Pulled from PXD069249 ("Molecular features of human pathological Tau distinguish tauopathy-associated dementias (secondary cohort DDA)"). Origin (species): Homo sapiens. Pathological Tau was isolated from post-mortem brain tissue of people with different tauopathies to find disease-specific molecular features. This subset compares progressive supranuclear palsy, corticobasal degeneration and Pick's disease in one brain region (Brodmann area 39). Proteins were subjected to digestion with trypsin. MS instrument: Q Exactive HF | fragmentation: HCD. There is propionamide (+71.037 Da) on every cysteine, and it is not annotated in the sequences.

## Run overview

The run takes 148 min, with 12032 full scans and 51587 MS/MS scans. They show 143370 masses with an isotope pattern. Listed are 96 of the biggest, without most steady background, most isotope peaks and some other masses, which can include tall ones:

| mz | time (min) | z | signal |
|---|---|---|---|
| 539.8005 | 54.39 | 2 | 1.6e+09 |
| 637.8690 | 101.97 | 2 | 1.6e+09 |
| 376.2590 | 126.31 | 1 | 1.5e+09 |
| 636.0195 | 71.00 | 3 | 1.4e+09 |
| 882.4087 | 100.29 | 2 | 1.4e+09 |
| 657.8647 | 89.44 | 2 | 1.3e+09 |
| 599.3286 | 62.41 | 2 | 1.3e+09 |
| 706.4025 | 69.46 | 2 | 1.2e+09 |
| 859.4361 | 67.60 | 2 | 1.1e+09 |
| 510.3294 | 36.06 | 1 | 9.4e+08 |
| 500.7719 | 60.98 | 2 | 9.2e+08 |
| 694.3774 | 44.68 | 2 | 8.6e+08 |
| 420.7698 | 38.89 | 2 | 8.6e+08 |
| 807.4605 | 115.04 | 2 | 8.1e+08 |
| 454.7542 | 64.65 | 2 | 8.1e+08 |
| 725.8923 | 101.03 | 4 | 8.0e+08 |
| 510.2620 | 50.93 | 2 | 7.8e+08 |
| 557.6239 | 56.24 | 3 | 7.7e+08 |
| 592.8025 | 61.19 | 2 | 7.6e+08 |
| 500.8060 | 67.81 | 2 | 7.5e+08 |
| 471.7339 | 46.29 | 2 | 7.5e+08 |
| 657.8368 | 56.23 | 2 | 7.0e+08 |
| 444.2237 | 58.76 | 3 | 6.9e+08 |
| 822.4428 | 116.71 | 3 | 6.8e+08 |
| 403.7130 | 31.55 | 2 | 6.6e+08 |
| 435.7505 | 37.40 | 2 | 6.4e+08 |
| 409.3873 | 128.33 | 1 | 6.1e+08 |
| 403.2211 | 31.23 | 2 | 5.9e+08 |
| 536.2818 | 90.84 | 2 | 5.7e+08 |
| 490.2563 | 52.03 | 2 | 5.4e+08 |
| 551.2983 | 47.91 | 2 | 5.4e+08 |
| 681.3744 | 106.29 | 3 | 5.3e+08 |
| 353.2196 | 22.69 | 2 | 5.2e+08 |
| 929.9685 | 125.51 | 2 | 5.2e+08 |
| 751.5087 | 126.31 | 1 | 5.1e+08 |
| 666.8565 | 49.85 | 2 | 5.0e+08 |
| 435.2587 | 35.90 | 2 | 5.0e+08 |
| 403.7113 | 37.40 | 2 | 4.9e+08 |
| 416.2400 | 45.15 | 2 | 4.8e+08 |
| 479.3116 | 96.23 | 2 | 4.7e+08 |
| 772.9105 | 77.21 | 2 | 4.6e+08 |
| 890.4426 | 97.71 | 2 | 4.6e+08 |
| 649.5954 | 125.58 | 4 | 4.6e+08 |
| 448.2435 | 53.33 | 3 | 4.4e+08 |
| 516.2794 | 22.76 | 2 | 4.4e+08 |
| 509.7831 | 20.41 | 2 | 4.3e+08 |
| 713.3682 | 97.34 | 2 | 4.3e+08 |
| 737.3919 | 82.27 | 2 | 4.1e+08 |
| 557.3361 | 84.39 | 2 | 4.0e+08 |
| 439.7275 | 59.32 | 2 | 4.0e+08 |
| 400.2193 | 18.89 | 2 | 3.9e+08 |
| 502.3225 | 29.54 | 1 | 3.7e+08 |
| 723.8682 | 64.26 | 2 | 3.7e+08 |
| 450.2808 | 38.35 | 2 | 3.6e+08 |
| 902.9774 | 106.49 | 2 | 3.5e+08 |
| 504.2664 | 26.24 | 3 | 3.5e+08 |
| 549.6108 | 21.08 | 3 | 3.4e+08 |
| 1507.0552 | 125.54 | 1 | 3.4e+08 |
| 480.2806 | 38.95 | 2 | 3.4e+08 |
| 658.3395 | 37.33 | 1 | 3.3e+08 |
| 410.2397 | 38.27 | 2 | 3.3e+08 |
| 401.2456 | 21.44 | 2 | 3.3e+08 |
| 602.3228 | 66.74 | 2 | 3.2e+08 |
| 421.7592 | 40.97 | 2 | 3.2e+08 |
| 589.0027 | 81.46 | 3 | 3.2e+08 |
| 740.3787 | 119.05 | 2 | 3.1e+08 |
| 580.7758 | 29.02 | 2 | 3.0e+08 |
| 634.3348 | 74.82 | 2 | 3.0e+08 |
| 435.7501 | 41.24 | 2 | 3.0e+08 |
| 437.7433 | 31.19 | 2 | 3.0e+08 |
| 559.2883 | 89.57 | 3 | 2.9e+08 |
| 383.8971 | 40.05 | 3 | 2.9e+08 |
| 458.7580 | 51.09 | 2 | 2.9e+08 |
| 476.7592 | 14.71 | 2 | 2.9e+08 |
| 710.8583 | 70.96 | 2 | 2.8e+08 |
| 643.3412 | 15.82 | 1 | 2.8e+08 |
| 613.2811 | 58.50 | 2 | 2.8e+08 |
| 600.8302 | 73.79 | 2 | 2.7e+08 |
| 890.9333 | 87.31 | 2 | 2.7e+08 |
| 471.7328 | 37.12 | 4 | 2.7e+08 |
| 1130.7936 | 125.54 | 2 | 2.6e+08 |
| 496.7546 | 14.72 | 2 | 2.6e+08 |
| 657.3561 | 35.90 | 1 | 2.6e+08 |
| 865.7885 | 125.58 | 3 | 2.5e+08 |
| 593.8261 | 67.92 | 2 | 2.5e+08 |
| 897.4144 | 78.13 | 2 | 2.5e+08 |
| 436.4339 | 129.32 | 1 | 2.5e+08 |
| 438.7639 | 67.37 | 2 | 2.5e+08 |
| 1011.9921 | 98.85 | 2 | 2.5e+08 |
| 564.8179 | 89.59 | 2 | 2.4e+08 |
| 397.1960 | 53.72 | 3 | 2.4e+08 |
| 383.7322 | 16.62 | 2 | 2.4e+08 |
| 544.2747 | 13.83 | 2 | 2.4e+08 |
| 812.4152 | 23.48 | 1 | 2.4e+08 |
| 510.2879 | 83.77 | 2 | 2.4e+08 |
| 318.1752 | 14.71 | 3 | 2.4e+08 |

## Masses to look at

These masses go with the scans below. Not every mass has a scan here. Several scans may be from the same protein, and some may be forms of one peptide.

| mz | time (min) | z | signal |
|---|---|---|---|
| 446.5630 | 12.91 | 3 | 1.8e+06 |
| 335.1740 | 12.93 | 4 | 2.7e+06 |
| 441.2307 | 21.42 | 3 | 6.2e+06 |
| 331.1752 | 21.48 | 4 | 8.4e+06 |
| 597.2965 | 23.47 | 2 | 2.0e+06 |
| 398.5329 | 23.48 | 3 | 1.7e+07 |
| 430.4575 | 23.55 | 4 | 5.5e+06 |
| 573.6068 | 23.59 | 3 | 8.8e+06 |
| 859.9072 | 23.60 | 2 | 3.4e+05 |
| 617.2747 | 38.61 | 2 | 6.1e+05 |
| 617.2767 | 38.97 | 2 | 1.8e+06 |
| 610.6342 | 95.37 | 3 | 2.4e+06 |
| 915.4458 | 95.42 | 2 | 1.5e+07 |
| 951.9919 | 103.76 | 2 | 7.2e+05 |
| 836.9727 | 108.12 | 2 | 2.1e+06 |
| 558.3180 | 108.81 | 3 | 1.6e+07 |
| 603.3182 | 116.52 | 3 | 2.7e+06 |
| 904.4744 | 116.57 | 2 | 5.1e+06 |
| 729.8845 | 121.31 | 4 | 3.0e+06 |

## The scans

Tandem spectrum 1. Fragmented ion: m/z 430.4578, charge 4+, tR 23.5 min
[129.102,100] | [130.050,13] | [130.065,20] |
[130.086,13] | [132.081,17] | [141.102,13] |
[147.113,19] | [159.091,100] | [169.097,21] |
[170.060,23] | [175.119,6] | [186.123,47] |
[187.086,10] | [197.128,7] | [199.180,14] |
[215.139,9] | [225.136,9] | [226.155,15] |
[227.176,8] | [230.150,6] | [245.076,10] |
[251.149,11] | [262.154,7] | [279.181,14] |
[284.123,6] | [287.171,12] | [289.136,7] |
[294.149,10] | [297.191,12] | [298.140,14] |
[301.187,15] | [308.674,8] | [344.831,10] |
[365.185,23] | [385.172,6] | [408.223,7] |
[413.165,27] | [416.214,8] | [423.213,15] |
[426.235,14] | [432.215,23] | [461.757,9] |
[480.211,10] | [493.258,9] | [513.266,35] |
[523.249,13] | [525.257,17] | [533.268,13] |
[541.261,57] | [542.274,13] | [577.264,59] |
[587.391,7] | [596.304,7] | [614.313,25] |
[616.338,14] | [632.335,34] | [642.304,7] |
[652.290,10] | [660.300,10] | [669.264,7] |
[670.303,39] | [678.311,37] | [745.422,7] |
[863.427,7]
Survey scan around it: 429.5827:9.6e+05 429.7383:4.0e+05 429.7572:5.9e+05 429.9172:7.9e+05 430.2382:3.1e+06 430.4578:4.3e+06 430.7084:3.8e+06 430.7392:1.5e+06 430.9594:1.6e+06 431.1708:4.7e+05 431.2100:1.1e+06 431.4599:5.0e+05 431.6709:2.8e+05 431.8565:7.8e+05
Peptide call: KPAEDEWGKTPDAM[Oxidation]K (firm)
Interpreted peaks: [(129.10, "y1-H2O"), (130.09, "y1-NH3"), (141.10, "int PA-CO"), (147.11, "y1"), (159.09, "Imm-W"), (169.10, "int PA"), (186.12, "int GK"), (226.16, "b2"), (230.15, "y2-CH4SO"), (245.08, "int ED"), (279.18, "b3-H2O"), (284.12, "int PDA"), (287.17, "int GKT"), (289.14, "y5^2+"), (294.15, "y2"), (297.19, "b3"), (298.14, "int PAE"), (301.19, "y3-CH4SO"), (365.19, "y3"), (385.17, "int TPDA"), (408.22, "b4-H2O"), (413.17, "int PAED"), (416.21, "y4-CH4SO"), (423.21, "y8-H2O^2+"), (426.24, "b4"), (432.22, "y8^2+"), (480.21, "y4"), (493.26, "y9-CH4SO^2+"), (513.27, "a5"), (523.25, "b5-H2O"), (525.26, "y9^2+"), (541.26, "b5"), (577.26, "y5"), (614.31, "y6-CH4SO"), (642.30, "a6"), (652.29, "b6-H2O"), (660.30, "y6-H2O"), (670.30, "b6"), (678.31, "y6"), (863.43, "y8")]

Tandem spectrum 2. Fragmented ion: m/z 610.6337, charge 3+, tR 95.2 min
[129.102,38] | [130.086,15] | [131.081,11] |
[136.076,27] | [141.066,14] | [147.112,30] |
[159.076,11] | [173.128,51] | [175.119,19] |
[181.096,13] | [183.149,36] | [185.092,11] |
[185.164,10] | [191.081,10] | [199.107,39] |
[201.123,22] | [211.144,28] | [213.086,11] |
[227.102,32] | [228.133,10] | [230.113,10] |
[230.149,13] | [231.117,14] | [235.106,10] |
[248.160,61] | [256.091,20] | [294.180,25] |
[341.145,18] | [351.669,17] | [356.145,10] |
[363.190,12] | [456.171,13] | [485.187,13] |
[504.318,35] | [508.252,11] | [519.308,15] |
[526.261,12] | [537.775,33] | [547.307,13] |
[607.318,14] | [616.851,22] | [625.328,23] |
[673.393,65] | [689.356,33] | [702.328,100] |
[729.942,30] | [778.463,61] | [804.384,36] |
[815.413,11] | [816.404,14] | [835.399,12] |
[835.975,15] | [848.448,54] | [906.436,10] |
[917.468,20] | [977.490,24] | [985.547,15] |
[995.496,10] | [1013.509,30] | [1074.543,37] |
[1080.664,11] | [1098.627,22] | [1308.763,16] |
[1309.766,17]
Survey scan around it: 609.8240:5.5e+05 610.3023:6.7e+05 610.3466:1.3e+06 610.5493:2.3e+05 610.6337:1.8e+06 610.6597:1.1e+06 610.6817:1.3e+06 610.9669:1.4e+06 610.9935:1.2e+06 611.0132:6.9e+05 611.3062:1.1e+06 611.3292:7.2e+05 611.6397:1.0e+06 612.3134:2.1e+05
Peptide call: DGDSVMVLPTIPEEEAK (good)
Interpreted peaks: [(129.10, "y1-H2O"), (130.09, "y1-NH3"), (147.11, "y1"), (201.12, "y2-NH3"), (351.67, "y6^2+"), (456.17, "b5-H2O"), (702.33, "y6"), (815.41, "y7"), (995.50, "y9-H2O"), (1013.51, "y9")]

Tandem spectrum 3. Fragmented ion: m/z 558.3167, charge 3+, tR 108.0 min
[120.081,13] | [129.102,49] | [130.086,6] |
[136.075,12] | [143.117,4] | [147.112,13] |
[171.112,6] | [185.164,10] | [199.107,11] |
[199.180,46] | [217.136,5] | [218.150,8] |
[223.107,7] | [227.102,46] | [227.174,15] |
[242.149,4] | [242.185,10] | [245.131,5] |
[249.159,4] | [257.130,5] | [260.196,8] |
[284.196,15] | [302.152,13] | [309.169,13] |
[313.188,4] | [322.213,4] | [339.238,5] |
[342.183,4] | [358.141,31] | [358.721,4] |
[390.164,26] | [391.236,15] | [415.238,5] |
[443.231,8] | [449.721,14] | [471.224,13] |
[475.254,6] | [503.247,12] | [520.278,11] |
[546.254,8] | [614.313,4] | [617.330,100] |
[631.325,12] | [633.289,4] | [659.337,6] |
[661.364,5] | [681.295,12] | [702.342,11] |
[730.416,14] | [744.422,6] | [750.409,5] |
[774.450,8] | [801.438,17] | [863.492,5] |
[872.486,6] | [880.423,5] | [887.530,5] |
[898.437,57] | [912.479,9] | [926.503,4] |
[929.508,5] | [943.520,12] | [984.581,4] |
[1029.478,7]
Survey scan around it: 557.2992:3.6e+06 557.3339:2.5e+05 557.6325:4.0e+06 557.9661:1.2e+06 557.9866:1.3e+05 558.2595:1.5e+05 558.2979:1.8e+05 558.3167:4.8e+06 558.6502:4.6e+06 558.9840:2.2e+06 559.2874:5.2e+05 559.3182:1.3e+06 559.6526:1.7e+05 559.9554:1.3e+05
Peptide call: LKPEYLQALPEMLK (firm)
Interpreted peaks: [(129.10, "y1-H2O"), (130.09, "y1-NH3"), (136.08, "Imm-Y"), (147.11, "y1"), (242.19, "b2"), (260.20, "y2"), (309.17, "y5^2+"), (313.19, "int LQA"), (322.21, "b3-NH3"), (339.24, "b3"), (358.14, "int PEM"), (390.16, "int PEY"), (391.24, "y3"), (471.22, "int LPEM"), (503.25, "y4-NH3"), (520.28, "y4"), (614.31, "b5-NH3"), (617.33, "y5"), (659.34, "y11-NH3^2+"), (702.34, "int PEYLQA"), (730.42, "y6"), (744.42, "b6"), (872.49, "b7"), (912.48, "y8-NH3"), (926.50, "b8-NH3"), (929.51, "y8"), (943.52, "b8")]

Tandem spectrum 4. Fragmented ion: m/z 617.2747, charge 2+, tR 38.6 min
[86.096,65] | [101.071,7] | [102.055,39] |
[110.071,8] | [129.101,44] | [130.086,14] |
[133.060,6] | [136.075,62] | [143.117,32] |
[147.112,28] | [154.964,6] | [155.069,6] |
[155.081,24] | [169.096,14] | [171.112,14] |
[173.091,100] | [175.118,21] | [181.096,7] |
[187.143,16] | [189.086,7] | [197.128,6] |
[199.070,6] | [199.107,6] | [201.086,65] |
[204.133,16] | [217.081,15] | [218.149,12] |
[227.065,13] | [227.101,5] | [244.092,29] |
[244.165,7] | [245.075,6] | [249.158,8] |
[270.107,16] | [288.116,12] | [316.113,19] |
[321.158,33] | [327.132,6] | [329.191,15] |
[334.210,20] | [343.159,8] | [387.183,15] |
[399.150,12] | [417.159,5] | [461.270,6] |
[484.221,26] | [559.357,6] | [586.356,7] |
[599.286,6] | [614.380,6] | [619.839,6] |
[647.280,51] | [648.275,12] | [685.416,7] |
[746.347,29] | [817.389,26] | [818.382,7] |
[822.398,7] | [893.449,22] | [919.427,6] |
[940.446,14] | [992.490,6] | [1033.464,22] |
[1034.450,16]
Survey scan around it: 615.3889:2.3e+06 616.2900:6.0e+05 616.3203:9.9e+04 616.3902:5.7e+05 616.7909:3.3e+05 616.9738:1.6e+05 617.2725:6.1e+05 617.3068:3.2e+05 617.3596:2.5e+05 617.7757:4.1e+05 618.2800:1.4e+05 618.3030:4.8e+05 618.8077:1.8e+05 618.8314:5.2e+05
Peptide call: AEDTAVYYCK (firm)
Interpreted peaks: [(102.06, "Imm-E"), (129.10, "y1-H2O"), (130.09, "y1-NH3"), (136.08, "Imm-Y"), (143.12, "int AV-CO"), (147.11, "y1"), (171.11, "int AV"), (173.09, "a2"), (189.09, "int DT-CO"), (199.07, "int DT-H2O"), (201.09, "b2"), (217.08, "int DT"), (227.07, "int ED-H2O"), (245.08, "int ED"), (288.12, "a3"), (316.11, "b3"), (321.16, "y2"), (327.13, "int YY"), (387.18, "int DTAV"), (399.15, "b4-H2O"), (417.16, "b4"), (484.22, "y3"), (647.28, "y4"), (746.35, "y5"), (817.39, "y6"), (1033.46, "y8")]

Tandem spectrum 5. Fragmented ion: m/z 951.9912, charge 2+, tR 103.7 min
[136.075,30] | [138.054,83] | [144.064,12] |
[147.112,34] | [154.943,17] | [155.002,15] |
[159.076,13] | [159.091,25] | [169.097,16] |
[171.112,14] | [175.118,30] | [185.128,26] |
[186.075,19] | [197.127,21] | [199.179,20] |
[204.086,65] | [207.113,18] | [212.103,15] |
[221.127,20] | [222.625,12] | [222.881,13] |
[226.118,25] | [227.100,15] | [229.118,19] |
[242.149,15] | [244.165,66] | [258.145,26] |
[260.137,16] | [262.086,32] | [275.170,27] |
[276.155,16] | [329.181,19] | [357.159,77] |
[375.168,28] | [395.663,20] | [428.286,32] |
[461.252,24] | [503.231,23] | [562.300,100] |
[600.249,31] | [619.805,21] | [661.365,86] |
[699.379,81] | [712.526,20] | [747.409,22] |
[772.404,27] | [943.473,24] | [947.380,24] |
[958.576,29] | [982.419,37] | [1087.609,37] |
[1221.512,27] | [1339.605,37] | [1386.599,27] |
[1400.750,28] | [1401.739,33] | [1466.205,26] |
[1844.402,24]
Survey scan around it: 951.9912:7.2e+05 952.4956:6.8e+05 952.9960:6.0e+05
Peptide call: CSLQNAQEALIVTWQK (firm)
Interpreted peaks: [(147.11, "y1"), (159.09, "Imm-W"), (258.15, "y2-NH3"), (262.09, "b2"), (275.17, "y2"), (329.18, "int SLQ"), (357.16, "b3-H2O"), (375.17, "b3"), (461.25, "y3"), (503.23, "b4"), (562.30, "y4"), (600.25, "b5-NH3"), (661.37, "y5"), (943.47, "parent-NH3^2+"), (958.58, "y8"), (1087.61, "y9"), (1400.75, "y12")]

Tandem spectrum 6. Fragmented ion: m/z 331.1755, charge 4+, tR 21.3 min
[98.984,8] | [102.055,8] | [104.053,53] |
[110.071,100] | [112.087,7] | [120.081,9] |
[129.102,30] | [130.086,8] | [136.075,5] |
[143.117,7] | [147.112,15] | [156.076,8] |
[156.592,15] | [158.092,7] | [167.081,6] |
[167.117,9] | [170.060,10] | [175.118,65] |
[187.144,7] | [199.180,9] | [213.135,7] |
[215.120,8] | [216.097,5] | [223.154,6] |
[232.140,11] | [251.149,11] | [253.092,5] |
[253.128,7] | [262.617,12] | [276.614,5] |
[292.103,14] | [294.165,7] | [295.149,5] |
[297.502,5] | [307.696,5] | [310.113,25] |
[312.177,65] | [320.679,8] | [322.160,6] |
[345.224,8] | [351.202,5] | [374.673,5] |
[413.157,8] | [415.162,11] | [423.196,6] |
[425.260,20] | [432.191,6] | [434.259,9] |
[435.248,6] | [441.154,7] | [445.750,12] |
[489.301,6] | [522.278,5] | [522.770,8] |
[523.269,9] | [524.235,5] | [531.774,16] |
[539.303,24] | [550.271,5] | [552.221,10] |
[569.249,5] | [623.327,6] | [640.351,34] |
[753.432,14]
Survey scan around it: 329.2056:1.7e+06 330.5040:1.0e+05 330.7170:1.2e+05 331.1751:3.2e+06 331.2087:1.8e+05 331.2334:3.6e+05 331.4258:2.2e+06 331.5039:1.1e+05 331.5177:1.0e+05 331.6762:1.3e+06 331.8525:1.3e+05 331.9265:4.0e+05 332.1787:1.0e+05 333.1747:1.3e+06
Peptide call: KMGDHLTNLHR (firm)
Interpreted peaks: [(104.05, "Imm-M"), (110.07, "Imm-H"), (112.09, "Imm-R-NH3"), (156.59, "y2^2+"), (158.09, "y1-NH3"), (175.12, "y1"), (213.14, "y3^2+"), (216.10, "int TN"), (223.15, "int HL-CO"), (251.15, "int HL"), (253.09, "int DH"), (276.61, "b5-NH3^2+"), (294.17, "y2-H2O"), (295.15, "y2-NH3"), (297.50, "y7^3+"), (310.11, "int GDH"), (312.18, "y2"), (320.68, "y5^2+"), (415.16, "b4-NH3"), (423.20, "int GDHL"), (425.26, "y3"), (432.19, "b4"), (441.15, "int MGDH"), (445.75, "y7^2+"), (522.28, "y4-NH3"), (522.77, "y9-H2O^2+"), (523.27, "y9-H2O^2+ iso1"), (531.77, "y9^2+"), (539.30, "y4"), (552.22, "b5-NH3"), (569.25, "b5"), (623.33, "y5-NH3"), (640.35, "y5"), (753.43, "y6")]

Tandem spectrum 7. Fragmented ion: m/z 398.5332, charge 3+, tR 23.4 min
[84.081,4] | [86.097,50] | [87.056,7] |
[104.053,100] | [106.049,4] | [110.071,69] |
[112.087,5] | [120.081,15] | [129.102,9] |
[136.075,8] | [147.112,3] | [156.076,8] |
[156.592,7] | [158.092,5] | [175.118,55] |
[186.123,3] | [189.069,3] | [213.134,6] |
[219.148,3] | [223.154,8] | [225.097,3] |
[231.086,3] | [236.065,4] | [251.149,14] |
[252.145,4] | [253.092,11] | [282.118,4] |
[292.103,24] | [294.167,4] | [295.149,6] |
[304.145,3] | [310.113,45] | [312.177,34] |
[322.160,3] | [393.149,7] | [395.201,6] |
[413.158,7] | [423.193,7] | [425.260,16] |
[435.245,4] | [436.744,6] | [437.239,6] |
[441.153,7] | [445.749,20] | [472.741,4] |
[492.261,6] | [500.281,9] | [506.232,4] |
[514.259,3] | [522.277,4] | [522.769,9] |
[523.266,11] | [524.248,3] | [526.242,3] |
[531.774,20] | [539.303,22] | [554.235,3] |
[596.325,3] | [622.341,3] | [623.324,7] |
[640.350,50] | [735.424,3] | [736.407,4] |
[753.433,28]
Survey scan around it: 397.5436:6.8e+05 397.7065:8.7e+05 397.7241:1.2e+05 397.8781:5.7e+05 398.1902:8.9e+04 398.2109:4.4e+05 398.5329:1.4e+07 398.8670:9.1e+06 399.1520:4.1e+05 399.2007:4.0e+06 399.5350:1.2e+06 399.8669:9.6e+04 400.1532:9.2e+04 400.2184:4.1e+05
Relative to scan 6, this peptide measures about 128.10 Da lighter. The peaks in common include that scan's y2^2+, y3, y3^2+, y4, y5, y6, y7^2+ and y9^2+. Moved by the same mass: scan 6's b5 to 441.15 (b4 here).
Peptide call: MGDHLTNLHR (firm)
Interpreted peaks: [(86.10, "Imm-L/I"), (87.06, "Imm-N"), (104.05, "Imm-M"), (110.07, "Imm-H"), (112.09, "Imm-R-NH3"), (156.59, "y2^2+"), (158.09, "y1-NH3"), (175.12, "y1"), (189.07, "b2"), (213.13, "y3^2+"), (223.15, "int HL-CO"), (225.10, "int DH-CO"), (251.15, "int HL"), (253.09, "int DH"), (294.17, "y2-H2O"), (295.15, "y2-NH3"), (310.11, "int GDH"), (312.18, "y2"), (413.16, "a4"), (425.26, "y3"), (436.74, "y7-H2O^2+"), (437.24, "y7-NH3^2+"), (441.15, "b4"), (445.75, "y7^2+"), (522.28, "y4-NH3"), (522.77, "y9-H2O^2+"), (523.27, "y9-H2O^2+ iso1"), (526.24, "a5"), (531.77, "y9^2+"), (539.30, "y4"), (554.24, "b5"), (622.34, "y5-H2O"), (623.32, "y5-NH3"), (640.35, "y5"), (735.42, "y6-H2O"), (736.41, "y6-NH3"), (753.43, "y6")]

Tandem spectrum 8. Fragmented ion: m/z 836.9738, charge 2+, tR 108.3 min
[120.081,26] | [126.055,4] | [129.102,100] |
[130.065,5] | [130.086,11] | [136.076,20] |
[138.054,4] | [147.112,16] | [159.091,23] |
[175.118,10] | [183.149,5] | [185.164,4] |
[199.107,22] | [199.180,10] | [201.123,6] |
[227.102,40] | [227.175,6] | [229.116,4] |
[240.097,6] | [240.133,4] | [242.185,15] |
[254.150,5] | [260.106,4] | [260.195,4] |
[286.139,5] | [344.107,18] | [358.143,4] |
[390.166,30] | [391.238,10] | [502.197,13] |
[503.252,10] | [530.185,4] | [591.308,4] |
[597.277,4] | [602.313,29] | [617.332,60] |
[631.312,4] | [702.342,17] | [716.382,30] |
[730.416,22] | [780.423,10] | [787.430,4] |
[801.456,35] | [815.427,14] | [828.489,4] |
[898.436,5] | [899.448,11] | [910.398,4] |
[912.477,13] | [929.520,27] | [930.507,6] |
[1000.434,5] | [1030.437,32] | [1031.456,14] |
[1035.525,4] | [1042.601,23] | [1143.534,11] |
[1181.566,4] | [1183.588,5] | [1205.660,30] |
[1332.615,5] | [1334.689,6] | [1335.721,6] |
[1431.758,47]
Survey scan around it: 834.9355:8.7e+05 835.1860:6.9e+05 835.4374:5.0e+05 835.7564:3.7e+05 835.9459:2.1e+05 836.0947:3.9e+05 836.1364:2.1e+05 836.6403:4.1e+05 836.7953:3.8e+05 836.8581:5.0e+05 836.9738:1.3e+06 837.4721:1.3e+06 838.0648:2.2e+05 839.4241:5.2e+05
The same neutral mass as scan 3, at another charge and at about the same time. The peaks in common include scan 3's b2, y1, y2, y3, y5, y6 and y8.
Peptide call: LKPEYLQALPEMLK (firm)
Interpreted peaks: [(129.10, "y1-H2O"), (130.09, "y1-NH3"), (136.08, "Imm-Y"), (147.11, "y1"), (199.11, "int PE-CO"), (227.10, "int PE"), (242.19, "b2"), (260.20, "y2"), (358.14, "int PEM"), (390.17, "int PEY"), (391.24, "y3"), (503.25, "y4-NH3"), (617.33, "y5"), (631.31, "int PEYLQ"), (702.34, "int PEYLQA"), (716.38, "y12^2+"), (730.42, "y6"), (780.42, "y13^2+"), (801.46, "y7"), (912.48, "y8-NH3"), (929.52, "y8"), (1042.60, "y9"), (1205.66, "y10"), (1334.69, "y11"), (1431.76, "y12")]

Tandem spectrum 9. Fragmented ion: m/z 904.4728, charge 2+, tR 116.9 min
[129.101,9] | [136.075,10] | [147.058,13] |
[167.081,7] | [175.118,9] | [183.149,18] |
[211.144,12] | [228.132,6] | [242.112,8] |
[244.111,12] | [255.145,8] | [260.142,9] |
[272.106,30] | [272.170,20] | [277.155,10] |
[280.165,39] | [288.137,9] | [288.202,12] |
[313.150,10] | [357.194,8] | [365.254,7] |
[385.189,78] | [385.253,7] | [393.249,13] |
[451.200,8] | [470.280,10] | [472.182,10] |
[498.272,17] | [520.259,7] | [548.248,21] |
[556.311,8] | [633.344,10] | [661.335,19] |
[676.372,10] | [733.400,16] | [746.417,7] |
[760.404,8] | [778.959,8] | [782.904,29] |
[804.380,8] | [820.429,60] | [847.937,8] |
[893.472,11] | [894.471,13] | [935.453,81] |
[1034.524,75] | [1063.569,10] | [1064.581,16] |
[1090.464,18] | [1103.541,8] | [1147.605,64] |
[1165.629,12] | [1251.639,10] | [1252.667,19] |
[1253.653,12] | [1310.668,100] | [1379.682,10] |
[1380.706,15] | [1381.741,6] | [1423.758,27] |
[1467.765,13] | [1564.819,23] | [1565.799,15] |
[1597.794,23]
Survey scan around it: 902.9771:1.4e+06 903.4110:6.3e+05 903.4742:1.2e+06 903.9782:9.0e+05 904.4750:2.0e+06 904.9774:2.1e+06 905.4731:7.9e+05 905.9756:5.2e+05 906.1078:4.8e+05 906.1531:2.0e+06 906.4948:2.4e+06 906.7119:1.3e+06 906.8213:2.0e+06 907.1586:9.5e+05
Peptide call: LPCIYLVDSGGAYLPR (firm)
Interpreted peaks: [(136.08, "Imm-Y"), (175.12, "y1"), (183.15, "a2"), (211.14, "b2"), (244.11, "int PC-CO"), (255.15, "y2-NH3"), (260.14, "int CI-CO"), (272.11, "int PC"), (272.17, "y2"), (277.16, "int IY"), (288.14, "int CI"), (357.19, "a3"), (385.19, "b3"), (385.25, "y3"), (451.20, "int CIY"), (470.28, "a4"), (498.27, "b4"), (548.25, "int PCIY"), (633.34, "a5"), (661.34, "b5"), (676.37, "y6"), (733.40, "y7"), (760.40, "int PCIYLV"), (820.43, "y8"), (847.94, "y15^2+"), (935.45, "y9"), (1034.52, "y10"), (1147.61, "y11"), (1310.67, "y12"), (1423.76, "y13"), (1597.79, "y14")]

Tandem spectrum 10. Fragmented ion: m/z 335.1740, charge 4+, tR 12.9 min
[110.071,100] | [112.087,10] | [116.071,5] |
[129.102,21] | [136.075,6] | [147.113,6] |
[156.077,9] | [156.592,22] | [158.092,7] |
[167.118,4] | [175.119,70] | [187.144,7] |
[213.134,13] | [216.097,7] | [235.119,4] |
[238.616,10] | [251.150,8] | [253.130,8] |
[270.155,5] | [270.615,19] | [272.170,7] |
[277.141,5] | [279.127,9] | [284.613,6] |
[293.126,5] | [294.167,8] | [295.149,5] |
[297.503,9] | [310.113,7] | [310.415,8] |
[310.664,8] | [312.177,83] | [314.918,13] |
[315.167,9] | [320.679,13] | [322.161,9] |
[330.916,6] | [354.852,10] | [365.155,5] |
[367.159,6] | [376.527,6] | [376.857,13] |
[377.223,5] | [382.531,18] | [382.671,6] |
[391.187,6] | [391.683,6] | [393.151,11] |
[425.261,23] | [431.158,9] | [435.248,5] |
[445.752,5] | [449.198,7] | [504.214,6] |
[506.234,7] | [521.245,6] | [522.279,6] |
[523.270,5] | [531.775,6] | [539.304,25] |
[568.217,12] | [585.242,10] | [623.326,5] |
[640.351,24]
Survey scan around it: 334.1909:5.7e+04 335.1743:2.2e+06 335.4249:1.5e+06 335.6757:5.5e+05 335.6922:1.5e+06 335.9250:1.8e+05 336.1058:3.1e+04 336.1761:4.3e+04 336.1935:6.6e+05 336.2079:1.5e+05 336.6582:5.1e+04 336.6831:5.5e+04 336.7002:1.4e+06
Compared with scan 6, the neutral mass is about 15.99 Da heavier. Recurring here: that scan's y3, y3^2+, y4, y5, y5^2+, y7^2+, y7^3+ and y9^2+. Moved by the same mass: scan 6's b5 to 585.24.
Peptide call: KM[Oxidation]GDHLTNLHR (firm)
Interpreted peaks: [(110.07, "Imm-H"), (112.09, "Imm-R-NH3"), (156.59, "y2^2+"), (158.09, "y1-NH3"), (175.12, "y1"), (213.13, "y3^2+"), (216.10, "int TN"), (251.15, "int HL"), (270.16, "y4^2+"), (284.61, "b5-NH3^2+"), (293.13, "b5^2+"), (294.17, "y2-H2O"), (295.15, "y2-NH3"), (297.50, "y7^3+"), (310.11, "int GDH"), (312.18, "y2"), (320.68, "y5^2+"), (330.92, "parent-NH3^4+"), (354.85, "y9^3+"), (377.22, "y6^2+"), (391.19, "b7-H2O^2+"), (425.26, "y3"), (431.16, "b4-NH3"), (445.75, "y7^2+"), (521.25, "b5-CH4SO"), (522.28, "y4-NH3"), (531.78, "y9^2+"), (539.30, "y4"), (568.22, "b5-NH3"), (585.24, "b5"), (623.33, "y5-NH3"), (640.35, "y5")]

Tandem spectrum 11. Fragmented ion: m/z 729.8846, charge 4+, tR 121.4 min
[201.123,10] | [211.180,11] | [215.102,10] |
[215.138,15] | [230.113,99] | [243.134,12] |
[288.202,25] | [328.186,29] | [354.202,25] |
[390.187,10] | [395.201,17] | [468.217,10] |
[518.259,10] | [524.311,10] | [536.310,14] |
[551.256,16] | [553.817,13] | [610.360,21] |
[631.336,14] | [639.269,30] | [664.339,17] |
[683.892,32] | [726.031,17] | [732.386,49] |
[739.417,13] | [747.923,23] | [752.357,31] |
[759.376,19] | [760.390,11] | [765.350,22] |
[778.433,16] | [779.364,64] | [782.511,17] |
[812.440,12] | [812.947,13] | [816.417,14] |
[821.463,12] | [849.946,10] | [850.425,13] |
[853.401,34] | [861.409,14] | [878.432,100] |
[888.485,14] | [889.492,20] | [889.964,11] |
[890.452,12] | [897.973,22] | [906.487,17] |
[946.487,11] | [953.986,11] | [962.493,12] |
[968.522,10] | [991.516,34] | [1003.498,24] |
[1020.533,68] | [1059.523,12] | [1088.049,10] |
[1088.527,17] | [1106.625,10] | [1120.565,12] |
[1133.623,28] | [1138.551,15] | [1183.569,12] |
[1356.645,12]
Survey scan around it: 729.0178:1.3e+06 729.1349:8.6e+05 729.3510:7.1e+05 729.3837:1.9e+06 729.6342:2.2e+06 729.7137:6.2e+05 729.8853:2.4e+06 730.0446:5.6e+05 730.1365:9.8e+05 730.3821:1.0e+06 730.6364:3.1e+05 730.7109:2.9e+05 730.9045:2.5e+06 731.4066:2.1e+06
Peptide call: unassigned

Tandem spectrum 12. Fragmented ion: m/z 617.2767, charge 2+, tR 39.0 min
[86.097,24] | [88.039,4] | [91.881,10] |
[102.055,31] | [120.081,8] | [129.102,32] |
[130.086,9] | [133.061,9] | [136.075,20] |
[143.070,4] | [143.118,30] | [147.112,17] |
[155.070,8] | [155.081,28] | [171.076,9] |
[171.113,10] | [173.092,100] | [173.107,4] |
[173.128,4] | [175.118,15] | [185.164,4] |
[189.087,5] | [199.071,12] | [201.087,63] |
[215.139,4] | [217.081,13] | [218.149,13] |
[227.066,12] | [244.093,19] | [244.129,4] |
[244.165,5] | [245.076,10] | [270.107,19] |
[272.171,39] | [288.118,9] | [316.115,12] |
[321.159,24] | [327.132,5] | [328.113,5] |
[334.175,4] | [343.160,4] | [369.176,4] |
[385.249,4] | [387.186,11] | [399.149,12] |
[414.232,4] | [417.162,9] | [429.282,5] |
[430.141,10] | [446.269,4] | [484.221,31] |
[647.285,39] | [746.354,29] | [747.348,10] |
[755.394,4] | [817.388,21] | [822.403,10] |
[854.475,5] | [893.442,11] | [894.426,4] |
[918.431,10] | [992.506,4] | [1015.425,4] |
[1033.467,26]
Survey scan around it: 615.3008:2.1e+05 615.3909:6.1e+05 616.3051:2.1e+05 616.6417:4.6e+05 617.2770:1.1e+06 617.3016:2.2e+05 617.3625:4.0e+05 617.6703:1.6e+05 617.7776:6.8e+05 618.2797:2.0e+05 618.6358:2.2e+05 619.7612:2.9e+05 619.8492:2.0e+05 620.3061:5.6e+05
Same precursor as scan 4 and at about the same time. Recurring here: scan 4's b4, y1, y2, y3, y4, y5, y6 and y8.
Peptide call: AEDTAVYYCK (firm)
Interpreted peaks: [(88.04, "Imm-D"), (102.06, "Imm-E"), (129.10, "y1-H2O"), (130.09, "y1-NH3"), (136.08, "Imm-Y"), (143.12, "int AV-CO"), (147.11, "y1"), (171.11, "int AV"), (173.09, "a2"), (189.09, "int DT-CO"), (199.07, "int DT-H2O"), (201.09, "b2"), (217.08, "int DT"), (227.07, "int ED-H2O"), (245.08, "int ED"), (288.12, "a3"), (316.12, "b3"), (321.16, "y2"), (327.13, "int YY"), (334.18, "int AVY"), (387.19, "int DTAV"), (399.15, "b4-H2O"), (417.16, "b4"), (484.22, "y3"), (647.29, "y4"), (746.35, "y5"), (817.39, "y6"), (918.43, "y7"), (1033.47, "y8")]

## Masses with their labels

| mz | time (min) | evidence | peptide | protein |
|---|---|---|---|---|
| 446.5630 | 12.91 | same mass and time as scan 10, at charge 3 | KM[Oxidation]GDHLTNLHR | FTL |
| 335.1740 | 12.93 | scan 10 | KM[Oxidation]GDHLTNLHR | FTL |
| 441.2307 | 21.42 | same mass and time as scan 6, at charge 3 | KMGDHLTNLHR | FTL |
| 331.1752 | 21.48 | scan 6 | KMGDHLTNLHR | FTL |
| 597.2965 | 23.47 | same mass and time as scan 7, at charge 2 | MGDHLTNLHR | FTL |
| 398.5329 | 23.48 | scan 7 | MGDHLTNLHR | FTL |
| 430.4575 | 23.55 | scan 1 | KPAEDEWGKTPDAM[Oxidation]K | FTL |
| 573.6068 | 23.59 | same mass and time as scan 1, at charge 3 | KPAEDEWGKTPDAM[Oxidation]K | FTL |
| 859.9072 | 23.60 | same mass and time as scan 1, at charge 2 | KPAEDEWGKTPDAM[Oxidation]K | FTL |
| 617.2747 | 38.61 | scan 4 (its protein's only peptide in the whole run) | AEDTAVYYCK | IGHV3-38-3 (rests on one peptide) |
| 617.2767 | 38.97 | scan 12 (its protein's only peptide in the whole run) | AEDTAVYYCK | IGHV3-38-3 (rests on one peptide) |
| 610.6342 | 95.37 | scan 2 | DGDSVMVLPTIPEEEAK | PRDX6 |
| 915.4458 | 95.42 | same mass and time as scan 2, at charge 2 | DGDSVMVLPTIPEEEAK | PRDX6 |
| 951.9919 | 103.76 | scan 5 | CSLQNAQEALIVTWQK | CD200 |
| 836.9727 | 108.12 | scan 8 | LKPEYLQALPEMLK | GSTM2 |
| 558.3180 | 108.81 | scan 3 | LKPEYLQALPEMLK | GSTM2 |
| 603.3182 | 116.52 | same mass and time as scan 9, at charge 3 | LPCIYLVDSGGAYLPR | MCCC2 |
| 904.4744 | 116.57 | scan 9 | LPCIYLVDSGGAYLPR | MCCC2 |
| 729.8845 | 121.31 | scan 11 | unassigned | - |

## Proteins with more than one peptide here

- Scans 1, 6, 7 and 10: 3 peptides of Ferritin light chain (FTL, P02792). These scans cover residues 84-98 and 144-154 of its 175 residues.